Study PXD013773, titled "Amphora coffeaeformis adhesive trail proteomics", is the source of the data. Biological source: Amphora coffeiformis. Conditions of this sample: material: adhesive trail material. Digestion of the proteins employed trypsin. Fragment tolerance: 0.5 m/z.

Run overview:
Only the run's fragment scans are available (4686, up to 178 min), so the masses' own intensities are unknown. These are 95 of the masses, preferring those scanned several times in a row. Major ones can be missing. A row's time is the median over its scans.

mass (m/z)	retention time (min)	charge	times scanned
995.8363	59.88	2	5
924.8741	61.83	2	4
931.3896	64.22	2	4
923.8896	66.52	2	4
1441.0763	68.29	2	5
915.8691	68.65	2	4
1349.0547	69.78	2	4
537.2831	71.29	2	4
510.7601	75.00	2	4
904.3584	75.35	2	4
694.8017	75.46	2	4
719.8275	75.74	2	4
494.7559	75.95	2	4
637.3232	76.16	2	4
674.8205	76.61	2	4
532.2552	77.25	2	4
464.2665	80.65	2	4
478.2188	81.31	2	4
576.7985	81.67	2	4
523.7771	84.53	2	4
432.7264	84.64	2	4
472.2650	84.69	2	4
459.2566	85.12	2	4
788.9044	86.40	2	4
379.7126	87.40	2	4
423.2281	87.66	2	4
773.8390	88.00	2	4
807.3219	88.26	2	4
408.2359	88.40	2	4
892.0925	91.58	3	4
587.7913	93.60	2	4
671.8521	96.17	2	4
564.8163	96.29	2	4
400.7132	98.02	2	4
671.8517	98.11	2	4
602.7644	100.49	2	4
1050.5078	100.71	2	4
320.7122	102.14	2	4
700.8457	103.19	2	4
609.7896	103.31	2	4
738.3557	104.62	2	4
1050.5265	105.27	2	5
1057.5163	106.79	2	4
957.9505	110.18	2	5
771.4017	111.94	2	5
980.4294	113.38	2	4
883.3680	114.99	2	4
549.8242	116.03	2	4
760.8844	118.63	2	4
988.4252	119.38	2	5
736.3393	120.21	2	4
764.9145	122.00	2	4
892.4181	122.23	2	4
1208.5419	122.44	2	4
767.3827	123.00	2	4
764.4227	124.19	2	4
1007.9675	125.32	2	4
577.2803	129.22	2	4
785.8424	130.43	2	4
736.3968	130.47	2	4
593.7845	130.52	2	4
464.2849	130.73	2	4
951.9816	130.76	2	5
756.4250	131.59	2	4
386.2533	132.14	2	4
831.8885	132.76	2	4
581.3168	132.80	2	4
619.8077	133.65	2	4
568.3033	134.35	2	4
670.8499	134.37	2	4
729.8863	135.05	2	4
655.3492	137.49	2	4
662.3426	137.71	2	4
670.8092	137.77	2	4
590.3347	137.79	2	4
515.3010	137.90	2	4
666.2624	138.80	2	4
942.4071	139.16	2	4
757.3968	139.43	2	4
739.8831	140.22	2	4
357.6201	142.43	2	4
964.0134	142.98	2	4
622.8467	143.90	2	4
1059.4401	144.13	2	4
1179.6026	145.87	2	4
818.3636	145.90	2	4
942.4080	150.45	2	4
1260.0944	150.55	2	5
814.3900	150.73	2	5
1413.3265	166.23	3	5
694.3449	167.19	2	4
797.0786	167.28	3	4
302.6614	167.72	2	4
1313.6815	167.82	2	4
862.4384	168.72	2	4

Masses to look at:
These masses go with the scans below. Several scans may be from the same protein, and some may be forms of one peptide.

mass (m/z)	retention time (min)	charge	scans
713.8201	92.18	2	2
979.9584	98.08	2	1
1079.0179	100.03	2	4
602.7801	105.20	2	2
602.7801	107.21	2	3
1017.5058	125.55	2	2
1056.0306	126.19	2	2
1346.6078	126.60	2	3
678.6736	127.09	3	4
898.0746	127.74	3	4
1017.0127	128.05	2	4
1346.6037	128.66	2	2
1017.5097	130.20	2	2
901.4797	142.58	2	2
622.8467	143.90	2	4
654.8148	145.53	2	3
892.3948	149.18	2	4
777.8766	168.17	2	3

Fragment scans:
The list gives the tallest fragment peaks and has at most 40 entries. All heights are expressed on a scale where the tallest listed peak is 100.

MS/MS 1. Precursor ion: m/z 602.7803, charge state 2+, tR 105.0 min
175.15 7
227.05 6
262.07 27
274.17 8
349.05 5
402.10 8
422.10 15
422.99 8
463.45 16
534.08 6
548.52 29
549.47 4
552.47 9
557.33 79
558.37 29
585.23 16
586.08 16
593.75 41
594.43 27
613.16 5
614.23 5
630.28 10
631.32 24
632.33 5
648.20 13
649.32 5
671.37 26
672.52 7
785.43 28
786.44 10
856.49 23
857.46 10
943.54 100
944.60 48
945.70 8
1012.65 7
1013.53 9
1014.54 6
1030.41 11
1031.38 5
Suggested sequence: TC[Carbamidomethyl]SANNPWVR [almost certain]
From: VWFD domain-containing protein (A0A516EZ46)
Marked peaks: 175.15 is y1, 262.07 is b2, 274.17 is y2, 349.05 is b3, 402.10 is b4-H2O, 463.45 is y8-H2O 2+, 534.08 is b5, 552.47 is y9 2+, 557.33 is y4, 558.37 is y4 isotope, 593.75 is p-H2O 2+, 630.28 is b6-H2O, 631.32 is b6-NH3, 632.33 is b6-NH3 isotope, 648.20 is b6, 649.32 is b6 isotope, 671.37 is y5, 672.52 is y5 isotope, 785.43 is y6, 786.44 is y6 isotope, 856.49 is y7, 857.46 is y7 isotope, 943.54 is y8, 944.60 is y8 isotope, 1030.41 is b9, 1031.38 is b9 isotope

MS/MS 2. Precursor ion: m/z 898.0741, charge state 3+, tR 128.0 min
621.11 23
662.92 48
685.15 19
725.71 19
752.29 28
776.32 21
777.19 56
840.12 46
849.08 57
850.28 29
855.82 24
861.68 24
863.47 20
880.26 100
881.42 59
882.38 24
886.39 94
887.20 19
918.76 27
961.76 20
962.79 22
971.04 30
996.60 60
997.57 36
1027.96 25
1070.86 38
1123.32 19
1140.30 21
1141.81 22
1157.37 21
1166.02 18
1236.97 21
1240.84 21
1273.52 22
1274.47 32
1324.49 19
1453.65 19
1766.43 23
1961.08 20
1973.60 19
Suggested sequence: TTGSTSFSAGVDNVQVLM[Oxidation]EC[Carbamidomethyl]TEGGTK [highly likely]
From: VWFD domain-containing protein (A0A516EZ45)
Marked peaks: 621.11 is y11 2+, 662.92 is b14 2+, 685.15 is y12 2+, 752.29 is y7, 776.32 is b16 2+, 840.12 is y15-H2O 2+ or b9, 849.08 is y15 2+, 863.47 is y8-H2O, 962.79 is y18 2+, 971.04 is b19 2+, 996.60 is b11, 997.57 is b11 isotope, 1123.32 is y21 2+, 1166.02 is b22 2+, 1273.52 is b25 2+, 1324.49 is b14

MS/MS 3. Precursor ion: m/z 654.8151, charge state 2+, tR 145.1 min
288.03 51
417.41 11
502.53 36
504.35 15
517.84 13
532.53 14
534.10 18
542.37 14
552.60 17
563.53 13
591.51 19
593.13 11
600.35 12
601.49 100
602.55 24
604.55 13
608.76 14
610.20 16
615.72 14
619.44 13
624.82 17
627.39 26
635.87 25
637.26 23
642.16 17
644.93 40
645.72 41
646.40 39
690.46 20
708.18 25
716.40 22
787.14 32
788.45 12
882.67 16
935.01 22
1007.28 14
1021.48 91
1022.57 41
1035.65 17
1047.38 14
Suggested sequence: TWSFADPSIER [almost certain]
From: Uncharacterized protein (ACOF00016_LOCUS8861, A0A7S3P7V3)
Marked peaks: 288.03 is b2, 417.41 is y3, 504.35 is y4, 593.13 is b5, 601.49 is y5, 602.55 is y5 isotope, 604.55 is y10 2+, 645.72 is p-H2O 2+, 708.18 is b6, 716.40 is y6, 787.14 is y7, 1021.48 is y9, 1022.57 is y9 isotope

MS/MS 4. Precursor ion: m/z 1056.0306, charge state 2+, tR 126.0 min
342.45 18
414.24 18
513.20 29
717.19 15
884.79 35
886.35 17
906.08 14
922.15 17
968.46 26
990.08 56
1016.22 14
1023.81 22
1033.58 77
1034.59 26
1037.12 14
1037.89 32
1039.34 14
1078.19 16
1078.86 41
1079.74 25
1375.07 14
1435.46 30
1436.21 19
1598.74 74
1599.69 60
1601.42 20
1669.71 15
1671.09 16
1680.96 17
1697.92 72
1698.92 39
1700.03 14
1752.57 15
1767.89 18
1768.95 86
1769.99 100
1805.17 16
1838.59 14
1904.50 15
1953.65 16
Suggested sequence: ITNLAPMEFPSYAYVAPIN [highly likely]
From: Uncharacterized protein (ACOF00016_LOCUS17209, A0A7S3LIC3)
Marked peaks: 414.24 is y4, 513.20 is y5 or b5, 1435.46 is b13, 1598.74 is y14, 1599.69 is y14 isotope, 1669.71 is y15, 1680.96 is b15-NH3, 1697.92 is b15, 1698.92 is b15 isotope, 1768.95 is b16, 1769.99 is b16 isotope

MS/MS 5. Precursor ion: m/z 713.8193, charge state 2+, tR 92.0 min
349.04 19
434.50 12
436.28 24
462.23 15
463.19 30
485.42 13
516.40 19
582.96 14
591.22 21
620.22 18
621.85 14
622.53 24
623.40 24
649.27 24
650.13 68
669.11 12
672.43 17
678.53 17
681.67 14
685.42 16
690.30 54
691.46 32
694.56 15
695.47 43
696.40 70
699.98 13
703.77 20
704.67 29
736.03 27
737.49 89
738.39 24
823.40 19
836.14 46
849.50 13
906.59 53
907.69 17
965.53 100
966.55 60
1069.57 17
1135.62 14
Suggested sequence: GAYGIEVNC[Carbamidomethyl]DSNK [almost certain]
From: VWFD domain-containing protein (A0A516EZ43)
Marked peaks: 349.04 is b4, 462.23 is b5, 463.19 is y4, 591.22 is b6, 650.13 is y11 2+, 672.43 is b7-H2O, 685.42 is y12 2+, 690.30 is b7, 691.46 is b7 isotope, 704.67 is p-H2O 2+, 737.49 is y6, 738.39 is y6 isotope, 836.14 is y7, 965.53 is y8, 966.55 is y8 isotope, 1135.62 is y10

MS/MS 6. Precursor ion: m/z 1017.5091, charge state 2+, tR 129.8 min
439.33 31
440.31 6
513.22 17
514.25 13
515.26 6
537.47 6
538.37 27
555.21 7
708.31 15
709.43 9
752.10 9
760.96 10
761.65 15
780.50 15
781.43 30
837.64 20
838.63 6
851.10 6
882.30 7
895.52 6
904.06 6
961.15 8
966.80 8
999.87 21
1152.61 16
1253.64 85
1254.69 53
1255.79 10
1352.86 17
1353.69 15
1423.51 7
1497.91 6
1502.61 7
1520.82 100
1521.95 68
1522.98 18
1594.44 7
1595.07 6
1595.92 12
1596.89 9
Suggested sequence: LIN[Deamidated]GDPAVTEGEEGLVYTR [highly likely]
From: Uncharacterized protein (A0A516EZ42)
Marked peaks: 439.33 is y3, 440.31 is y3 isotope, 538.37 is y4, 708.31 is y6, 752.10 is y14-H2O 2+, 760.96 is y14 2+, 781.43 is b8, 837.64 is y7, 838.63 is y7 isotope, 882.30 is b9, 895.52 is y17-H2O 2+, 961.15 is y18 2+, 966.80 is y8, 1152.61 is y10, 1253.64 is y11, 1254.69 is y11 isotope, 1352.86 is y12, 1353.69 is y12 isotope, 1502.61 is y14-H2O, 1520.82 is y14, 1521.95 is y14 isotope, 1595.92 is b16, 1596.89 is b16 isotope

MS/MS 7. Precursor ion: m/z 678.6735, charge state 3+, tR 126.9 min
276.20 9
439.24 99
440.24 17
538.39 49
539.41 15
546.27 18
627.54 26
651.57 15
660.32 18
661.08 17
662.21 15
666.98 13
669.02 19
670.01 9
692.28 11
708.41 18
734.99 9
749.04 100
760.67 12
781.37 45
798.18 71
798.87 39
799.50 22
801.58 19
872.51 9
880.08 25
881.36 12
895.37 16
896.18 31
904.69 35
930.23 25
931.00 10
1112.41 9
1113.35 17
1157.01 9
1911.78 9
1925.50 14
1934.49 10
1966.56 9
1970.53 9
The same neutral mass as scan 6, in a different charge state, but 3 min earlier. Recurring here: scan 6's b8, y3, y4, y6 and y14 2+.
Suggested sequence: LIN[Deamidated]GDPAVTEGEEGLVYTR [highly likely]
From: Uncharacterized protein (A0A516EZ42)
Marked peaks: 276.20 is y2, 439.24 is y3, 440.24 is y3 isotope, 538.39 is y4, 539.41 is y4 isotope, 627.54 is y11 2+, 651.57 is y5, 692.28 is b14 2+, 708.41 is y6, 749.04 is b15 2+, 760.67 is y14 2+, 781.37 is b8, 798.18 is b16 2+, 880.08 is b17 2+, 895.37 is y17-H2O 2+, 904.69 is y17 2+, 930.23 is b18 2+

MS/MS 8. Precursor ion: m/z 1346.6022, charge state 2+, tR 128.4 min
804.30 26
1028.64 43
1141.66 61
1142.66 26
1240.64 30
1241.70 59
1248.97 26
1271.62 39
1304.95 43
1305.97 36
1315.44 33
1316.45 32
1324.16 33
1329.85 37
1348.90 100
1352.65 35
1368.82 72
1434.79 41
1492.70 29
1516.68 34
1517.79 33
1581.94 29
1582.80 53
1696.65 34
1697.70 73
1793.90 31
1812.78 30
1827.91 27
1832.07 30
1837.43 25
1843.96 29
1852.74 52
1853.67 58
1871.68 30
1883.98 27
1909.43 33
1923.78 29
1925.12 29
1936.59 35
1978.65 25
Suggested sequence: TTGSTSFSAGVDNVQVLM[Oxidation]EC[Carbamidomethyl]TEGGTK [highly likely]
From: VWFD domain-containing protein (A0A516EZ45)
Marked peaks: 1028.64 is y9, 1141.66 is y10, 1142.66 is y10 isotope, 1240.64 is y11, 1368.82 is y12, 1434.79 is b15-H2O, 1581.94 is y14, 1696.65 is y15, 1793.90 is b18-H2O, 1852.74 is y17, 1853.67 is y17 isotope, 1923.78 is y18

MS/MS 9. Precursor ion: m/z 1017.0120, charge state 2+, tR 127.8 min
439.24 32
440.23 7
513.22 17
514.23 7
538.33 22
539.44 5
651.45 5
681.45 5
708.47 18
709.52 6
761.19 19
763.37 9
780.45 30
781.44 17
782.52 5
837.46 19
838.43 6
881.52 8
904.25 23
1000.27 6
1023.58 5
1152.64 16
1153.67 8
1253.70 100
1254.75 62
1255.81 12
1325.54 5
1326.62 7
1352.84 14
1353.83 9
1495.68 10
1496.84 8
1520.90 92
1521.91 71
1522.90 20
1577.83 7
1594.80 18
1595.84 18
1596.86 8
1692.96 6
Against scan 7, the neutral mass is about 0.99 Da lighter. The peaks in common include scan 7's y3, y4, y5, y6 and y17 2+.
Suggested sequence: LINGDPAVTEGEEGLVYTR [almost certain]
From: Uncharacterized protein (A0A516EZ42)
Marked peaks: 439.24 is y3, 440.23 is y3 isotope, 513.22 is b5, 514.23 is b5 isotope, 538.33 is y4, 539.44 is y4 isotope, 651.45 is y5, 681.45 is b7, 708.47 is y6, 709.52 is y6 isotope, 761.19 is y14 2+, 763.37 is b8-NH3, 780.45 is b8, 781.44 is b8 isotope, 837.46 is y7, 838.43 is y7 isotope, 881.52 is b9, 904.25 is y17 2+, 1023.58 is y9, 1152.64 is y10, 1153.67 is y10 isotope, 1253.70 is y11, 1254.75 is y11 isotope, 1325.54 is b13, 1352.84 is y12, 1353.83 is y12 isotope, 1495.68 is b15, 1496.84 is b15 isotope, 1520.90 is y14, 1521.91 is y14 isotope, 1577.83 is b16-NH3, 1594.80 is b16, 1595.84 is b16 isotope, 1692.96 is y16

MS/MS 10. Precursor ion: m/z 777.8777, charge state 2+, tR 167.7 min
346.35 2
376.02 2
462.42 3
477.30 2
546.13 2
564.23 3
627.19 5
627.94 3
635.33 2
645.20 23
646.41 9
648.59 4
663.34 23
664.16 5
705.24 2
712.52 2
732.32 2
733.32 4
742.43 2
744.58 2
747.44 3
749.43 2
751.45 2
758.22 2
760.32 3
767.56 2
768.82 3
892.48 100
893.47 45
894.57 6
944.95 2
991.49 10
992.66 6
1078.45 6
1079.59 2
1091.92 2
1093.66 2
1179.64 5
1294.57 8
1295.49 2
Suggested sequence: IFDTSVPFGEWEK [almost certain]
From: VWFD domain-containing protein (A0A516EZ43)
Marked peaks: 462.42 is y3, 477.30 is b4, 546.13 is b5-H2O, 564.23 is b5, 645.20 is b6-H2O, 663.34 is b6, 664.16 is b6 isotope, 732.32 is a7, 742.43 is b7-H2O, 760.32 is b7, 768.82 is p-H2O 2+, 892.48 is y7, 893.47 is y7 isotope, 991.49 is y8, 992.66 is y8 isotope, 1078.45 is y9, 1079.59 is y9 isotope, 1179.64 is y10, 1294.57 is y11, 1295.49 is y11 isotope

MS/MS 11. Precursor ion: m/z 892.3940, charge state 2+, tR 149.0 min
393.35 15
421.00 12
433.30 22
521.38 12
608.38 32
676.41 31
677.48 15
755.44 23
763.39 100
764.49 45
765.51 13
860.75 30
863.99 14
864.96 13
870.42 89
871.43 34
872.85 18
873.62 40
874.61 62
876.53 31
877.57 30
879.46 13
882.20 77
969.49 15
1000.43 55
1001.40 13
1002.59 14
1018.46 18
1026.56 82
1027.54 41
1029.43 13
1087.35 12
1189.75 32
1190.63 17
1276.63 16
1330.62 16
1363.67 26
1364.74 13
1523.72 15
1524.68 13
Suggested sequence: M[Oxidation]LC[Carbamidomethyl]SSYGVDFSQFAR [almost certain]
From: VWFD domain-containing protein (A0A516EZ43)
Marked peaks: 393.35 is y3, 521.38 is y4, 608.38 is y5, 755.44 is y6, 870.42 is y7, 871.43 is y7 isotope, 969.49 is y8, 1026.56 is y9, 1027.54 is y9 isotope, 1029.43 is b9, 1189.75 is y10, 1190.63 is y10 isotope, 1276.63 is y11, 1363.67 is y12, 1364.74 is y12 isotope, 1523.72 is y13, 1524.68 is y13 isotope

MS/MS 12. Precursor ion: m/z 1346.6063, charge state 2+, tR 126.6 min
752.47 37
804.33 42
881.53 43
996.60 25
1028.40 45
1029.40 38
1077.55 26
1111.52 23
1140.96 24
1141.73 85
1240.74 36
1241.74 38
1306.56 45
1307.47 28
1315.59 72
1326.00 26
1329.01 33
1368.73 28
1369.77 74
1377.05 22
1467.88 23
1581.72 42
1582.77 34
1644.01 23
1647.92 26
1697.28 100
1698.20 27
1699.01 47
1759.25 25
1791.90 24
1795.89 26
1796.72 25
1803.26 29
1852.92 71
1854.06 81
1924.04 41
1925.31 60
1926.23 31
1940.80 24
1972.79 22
The same precursor as scan 8, but 2 min earlier. Shared peaks include that scan's y9, y10, y11, y12, y14, y17 and y18.
Suggested sequence: TTGSTSFSAGVDNVQVLM[Oxidation]EC[Carbamidomethyl]TEGGTK [highly likely]
From: VWFD domain-containing protein (A0A516EZ45)
Marked peaks: 752.47 is y7, 881.53 is y8, 996.60 is b11, 1028.40 is y9, 1029.40 is y9 isotope, 1111.52 is b12, 1141.73 is y10, 1240.74 is y11, 1368.73 is y12, 1467.88 is y13, 1581.72 is y14, 1582.77 is y14 isotope, 1647.92 is b17-NH3, 1795.89 is y16, 1796.72 is y16 isotope, 1852.92 is y17, 1854.06 is y17 isotope, 1924.04 is y18

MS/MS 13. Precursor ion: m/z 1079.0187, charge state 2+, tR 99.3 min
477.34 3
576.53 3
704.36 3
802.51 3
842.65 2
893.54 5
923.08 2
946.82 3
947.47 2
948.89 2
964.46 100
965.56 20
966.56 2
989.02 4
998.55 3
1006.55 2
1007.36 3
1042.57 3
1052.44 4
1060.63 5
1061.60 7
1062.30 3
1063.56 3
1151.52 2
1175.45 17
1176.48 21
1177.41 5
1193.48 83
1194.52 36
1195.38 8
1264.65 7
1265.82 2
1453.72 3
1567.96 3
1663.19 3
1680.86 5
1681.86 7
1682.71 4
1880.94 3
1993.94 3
Suggested sequence: not identified

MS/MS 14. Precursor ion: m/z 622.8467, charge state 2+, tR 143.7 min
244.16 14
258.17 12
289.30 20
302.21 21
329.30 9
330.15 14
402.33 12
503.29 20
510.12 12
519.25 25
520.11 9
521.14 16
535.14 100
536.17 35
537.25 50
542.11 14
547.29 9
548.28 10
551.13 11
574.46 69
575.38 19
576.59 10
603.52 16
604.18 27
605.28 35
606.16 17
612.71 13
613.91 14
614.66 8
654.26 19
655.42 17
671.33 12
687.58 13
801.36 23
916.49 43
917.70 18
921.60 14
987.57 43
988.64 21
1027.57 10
Suggested sequence: SGLADNIATLAAK [almost certain]
From: TOG domain-containing protein (ACOF00016_LOCUS6237, A0A7S3L267)
Marked peaks: 258.17 is b3, 289.30 is y3, 329.30 is b4, 402.33 is y4, 503.29 is y5, 551.13 is y11 2+, 574.46 is y6, 575.38 is y6 isotope, 613.91 is p-H2O 2+, 654.26 is b7-NH3, 671.33 is b7, 687.58 is y7, 801.36 is y8, 916.49 is y9, 987.57 is y10, 988.64 is y10 isotope, 1027.57 is b11

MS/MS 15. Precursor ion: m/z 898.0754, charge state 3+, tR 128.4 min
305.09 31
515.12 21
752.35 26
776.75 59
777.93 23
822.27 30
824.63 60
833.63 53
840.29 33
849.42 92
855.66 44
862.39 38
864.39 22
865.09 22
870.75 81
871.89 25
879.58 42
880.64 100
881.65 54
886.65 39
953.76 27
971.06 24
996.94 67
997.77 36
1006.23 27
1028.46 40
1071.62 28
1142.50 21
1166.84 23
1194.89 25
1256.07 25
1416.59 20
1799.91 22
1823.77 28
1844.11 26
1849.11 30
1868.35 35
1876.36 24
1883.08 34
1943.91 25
The same precursor as scan 2 and at about the same time. Recurring here: scan 2's b16 2+, b19 2+ and y7.
Suggested sequence: TTGSTSFSAGVDNVQVLM[Oxidation]EC[Carbamidomethyl]TEGGTK [highly likely]
From: VWFD domain-containing protein (A0A516EZ45)
Marked peaks: 305.09 is y3, 515.12 is y9 2+, 752.35 is y7, 776.75 is b16 2+, 822.27 is b9-H2O, 840.29 is b9, 864.39 is y8-NH3, 953.76 is y18-H2O 2+, 971.06 is b19 2+, 1006.23 is y19 2+, 1028.46 is y9, 1194.89 is b23 2+

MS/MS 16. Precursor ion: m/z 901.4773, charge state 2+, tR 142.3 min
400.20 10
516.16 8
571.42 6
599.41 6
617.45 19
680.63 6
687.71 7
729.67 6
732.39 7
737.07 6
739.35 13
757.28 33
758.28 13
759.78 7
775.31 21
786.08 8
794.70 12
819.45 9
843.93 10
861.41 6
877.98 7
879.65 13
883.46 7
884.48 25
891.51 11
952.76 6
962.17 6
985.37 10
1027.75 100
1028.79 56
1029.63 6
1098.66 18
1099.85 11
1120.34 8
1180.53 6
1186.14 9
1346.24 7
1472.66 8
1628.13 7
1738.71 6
Suggested sequence: TIWDTSAPITVQGGSLR [highly likely]
From: Uncharacterized protein (ACOF00016_LOCUS8861, A0A7S3P7V3)
Marked peaks: 400.20 is y8-H2O 2+, 516.16 is b4, 617.45 is y6 or b5, 757.28 is b7-H2O, 758.28 is b7-H2O isotope, 775.31 is b7, 794.70 is y15 2+, 985.37 is b9, 1027.75 is y10, 1028.79 is y10 isotope, 1098.66 is y11, 1099.85 is y11 isotope, 1628.13 is b16

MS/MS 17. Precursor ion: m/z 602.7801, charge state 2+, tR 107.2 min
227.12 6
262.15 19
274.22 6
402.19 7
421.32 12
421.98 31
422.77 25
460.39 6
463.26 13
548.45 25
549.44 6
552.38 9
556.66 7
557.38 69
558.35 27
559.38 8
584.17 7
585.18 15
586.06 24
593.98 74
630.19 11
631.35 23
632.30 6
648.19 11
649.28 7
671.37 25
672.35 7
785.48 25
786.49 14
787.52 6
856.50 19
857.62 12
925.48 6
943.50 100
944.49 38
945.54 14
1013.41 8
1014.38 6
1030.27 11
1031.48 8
Same precursor as scan 1, but 2 min later. The peaks in common include that scan's b6, y2, y4, y5, y6, y7, y8 and y9 2+.
Suggested sequence: TC[Carbamidomethyl]SANNPWVR [almost certain]
From: VWFD domain-containing protein (A0A516EZ46)
Marked peaks: 262.15 is b2, 274.22 is y2, 402.19 is b4-H2O, 460.39 is y3, 463.26 is y8-H2O 2+, 552.38 is y9 2+, 557.38 is y4, 558.35 is y4 isotope, 593.98 is p-H2O 2+, 630.19 is b6-H2O, 648.19 is b6, 671.37 is y5, 672.35 is y5 isotope, 785.48 is y6, 786.49 is y6 isotope, 856.50 is y7, 857.62 is y7 isotope, 925.48 is y8-H2O, 943.50 is y8, 944.49 is y8 isotope, 1013.41 is b9-NH3, 1014.38 is b9-NH3 isotope

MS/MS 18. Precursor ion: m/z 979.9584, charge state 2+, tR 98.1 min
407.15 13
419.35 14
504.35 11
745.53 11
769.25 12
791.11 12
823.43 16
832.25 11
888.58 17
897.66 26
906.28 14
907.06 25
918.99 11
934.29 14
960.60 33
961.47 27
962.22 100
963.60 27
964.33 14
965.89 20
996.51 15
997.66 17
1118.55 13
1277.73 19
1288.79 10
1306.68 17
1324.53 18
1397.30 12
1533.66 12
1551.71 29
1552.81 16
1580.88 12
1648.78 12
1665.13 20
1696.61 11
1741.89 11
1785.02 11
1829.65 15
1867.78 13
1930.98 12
Suggested sequence: TTGSTSFSAGVDNVQVLM[Oxidation]E [more likely than not]
From: VWFD domain-containing protein (A0A516EZ45), if the peptide is right
Marked peaks: 769.25 is b8, 897.66 is b10, 963.60 is y8, 996.51 is b11, 1277.73 is y12, 1306.68 is b14-H2O, 1324.53 is b14, 1551.71 is b16, 1552.81 is b16 isotope, 1665.13 is b17

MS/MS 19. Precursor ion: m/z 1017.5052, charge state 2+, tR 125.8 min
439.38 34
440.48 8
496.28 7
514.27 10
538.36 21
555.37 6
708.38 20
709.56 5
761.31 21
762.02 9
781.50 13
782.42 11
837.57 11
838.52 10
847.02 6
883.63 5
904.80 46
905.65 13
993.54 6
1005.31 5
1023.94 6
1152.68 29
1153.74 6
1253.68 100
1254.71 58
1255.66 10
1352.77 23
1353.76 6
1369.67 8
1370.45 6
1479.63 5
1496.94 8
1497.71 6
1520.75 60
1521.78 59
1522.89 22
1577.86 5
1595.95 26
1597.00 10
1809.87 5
Same neutral mass as scan 7, at another charge. Recurring here: scan 7's b8, y3, y4, y6 and y17 2+.
Suggested sequence: LIN[Deamidated]GDPAVTEGEEGLVYTR [highly likely]
From: Uncharacterized protein (A0A516EZ42)
Marked peaks: 439.38 is y3, 440.48 is y3 isotope, 496.28 is b5-H2O, 514.27 is b5, 538.36 is y4, 708.38 is y6, 709.56 is y6 isotope, 761.31 is y14 2+, 781.50 is b8, 837.57 is y7, 847.02 is y16 2+, 904.80 is y17 2+, 993.54 is b10-H2O, 1152.68 is y10, 1153.74 is y10 isotope, 1253.68 is y11, 1254.71 is y11 isotope, 1352.77 is y12, 1353.76 is y12 isotope, 1479.63 is b15-NH3, 1496.94 is b15, 1520.75 is y14, 1521.78 is y14 isotope, 1577.86 is b16-H2O, 1595.95 is b16, 1597.00 is b16 isotope

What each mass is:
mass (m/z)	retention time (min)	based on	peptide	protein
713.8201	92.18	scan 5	GAYGIEVNC[Carbamidomethyl]DSNK	VWFD domain-containing protein (A0A516EZ43)
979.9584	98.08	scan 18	TTGSTSFSAGVDNVQVLM[Oxidation]E (uncertain)	VWFD domain-containing protein (A0A516EZ45), if the peptide is right
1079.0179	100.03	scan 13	no label	-
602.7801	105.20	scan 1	TC[Carbamidomethyl]SANNPWVR	VWFD domain-containing protein (A0A516EZ46)
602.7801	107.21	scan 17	TC[Carbamidomethyl]SANNPWVR	VWFD domain-containing protein (A0A516EZ46)
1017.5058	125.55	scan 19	LIN[Deamidated]GDPAVTEGEEGLVYTR	Uncharacterized protein (A0A516EZ42)
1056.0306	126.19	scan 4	ITNLAPMEFPSYAYVAPIN	Uncharacterized protein (A0A7S3LIC3)
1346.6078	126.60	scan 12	TTGSTSFSAGVDNVQVLM[Oxidation]EC[Carbamidomethyl]TEGGTK	VWFD domain-containing protein (A0A516EZ45)
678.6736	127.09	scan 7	LIN[Deamidated]GDPAVTEGEEGLVYTR	Uncharacterized protein (A0A516EZ42)
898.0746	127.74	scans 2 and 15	TTGSTSFSAGVDNVQVLM[Oxidation]EC[Carbamidomethyl]TEGGTK	VWFD domain-containing protein (A0A516EZ45)
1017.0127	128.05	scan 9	LINGDPAVTEGEEGLVYTR	Uncharacterized protein (A0A516EZ42)
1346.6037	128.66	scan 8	TTGSTSFSAGVDNVQVLM[Oxidation]EC[Carbamidomethyl]TEGGTK	VWFD domain-containing protein (A0A516EZ45)
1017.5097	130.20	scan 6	LIN[Deamidated]GDPAVTEGEEGLVYTR	Uncharacterized protein (A0A516EZ42)
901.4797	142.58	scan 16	TIWDTSAPITVQGGSLR	Uncharacterized protein (A0A7S3P7V3)
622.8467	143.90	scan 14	SGLADNIATLAAK	TOG domain-containing protein (A0A7S3L267)
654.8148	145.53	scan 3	TWSFADPSIER	Uncharacterized protein (A0A7S3P7V3)
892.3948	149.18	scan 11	M[Oxidation]LC[Carbamidomethyl]SSYGVDFSQFAR	VWFD domain-containing protein (A0A516EZ43)
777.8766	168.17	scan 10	IFDTSVPFGEWEK	VWFD domain-containing protein (A0A516EZ43)

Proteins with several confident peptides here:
- Scans 3 and 16: 2 peptides of Uncharacterized protein (ACOF00016_LOCUS8861, A0A7S3P7V3). These scans cover residues 129-156 of its 369 residues.
- Scans 5, 10 and 11: 3 peptides of VWFD domain-containing protein (A0A516EZ43). These scans cover residues 20-34, 44-56 and 62-74 of its 500 residues.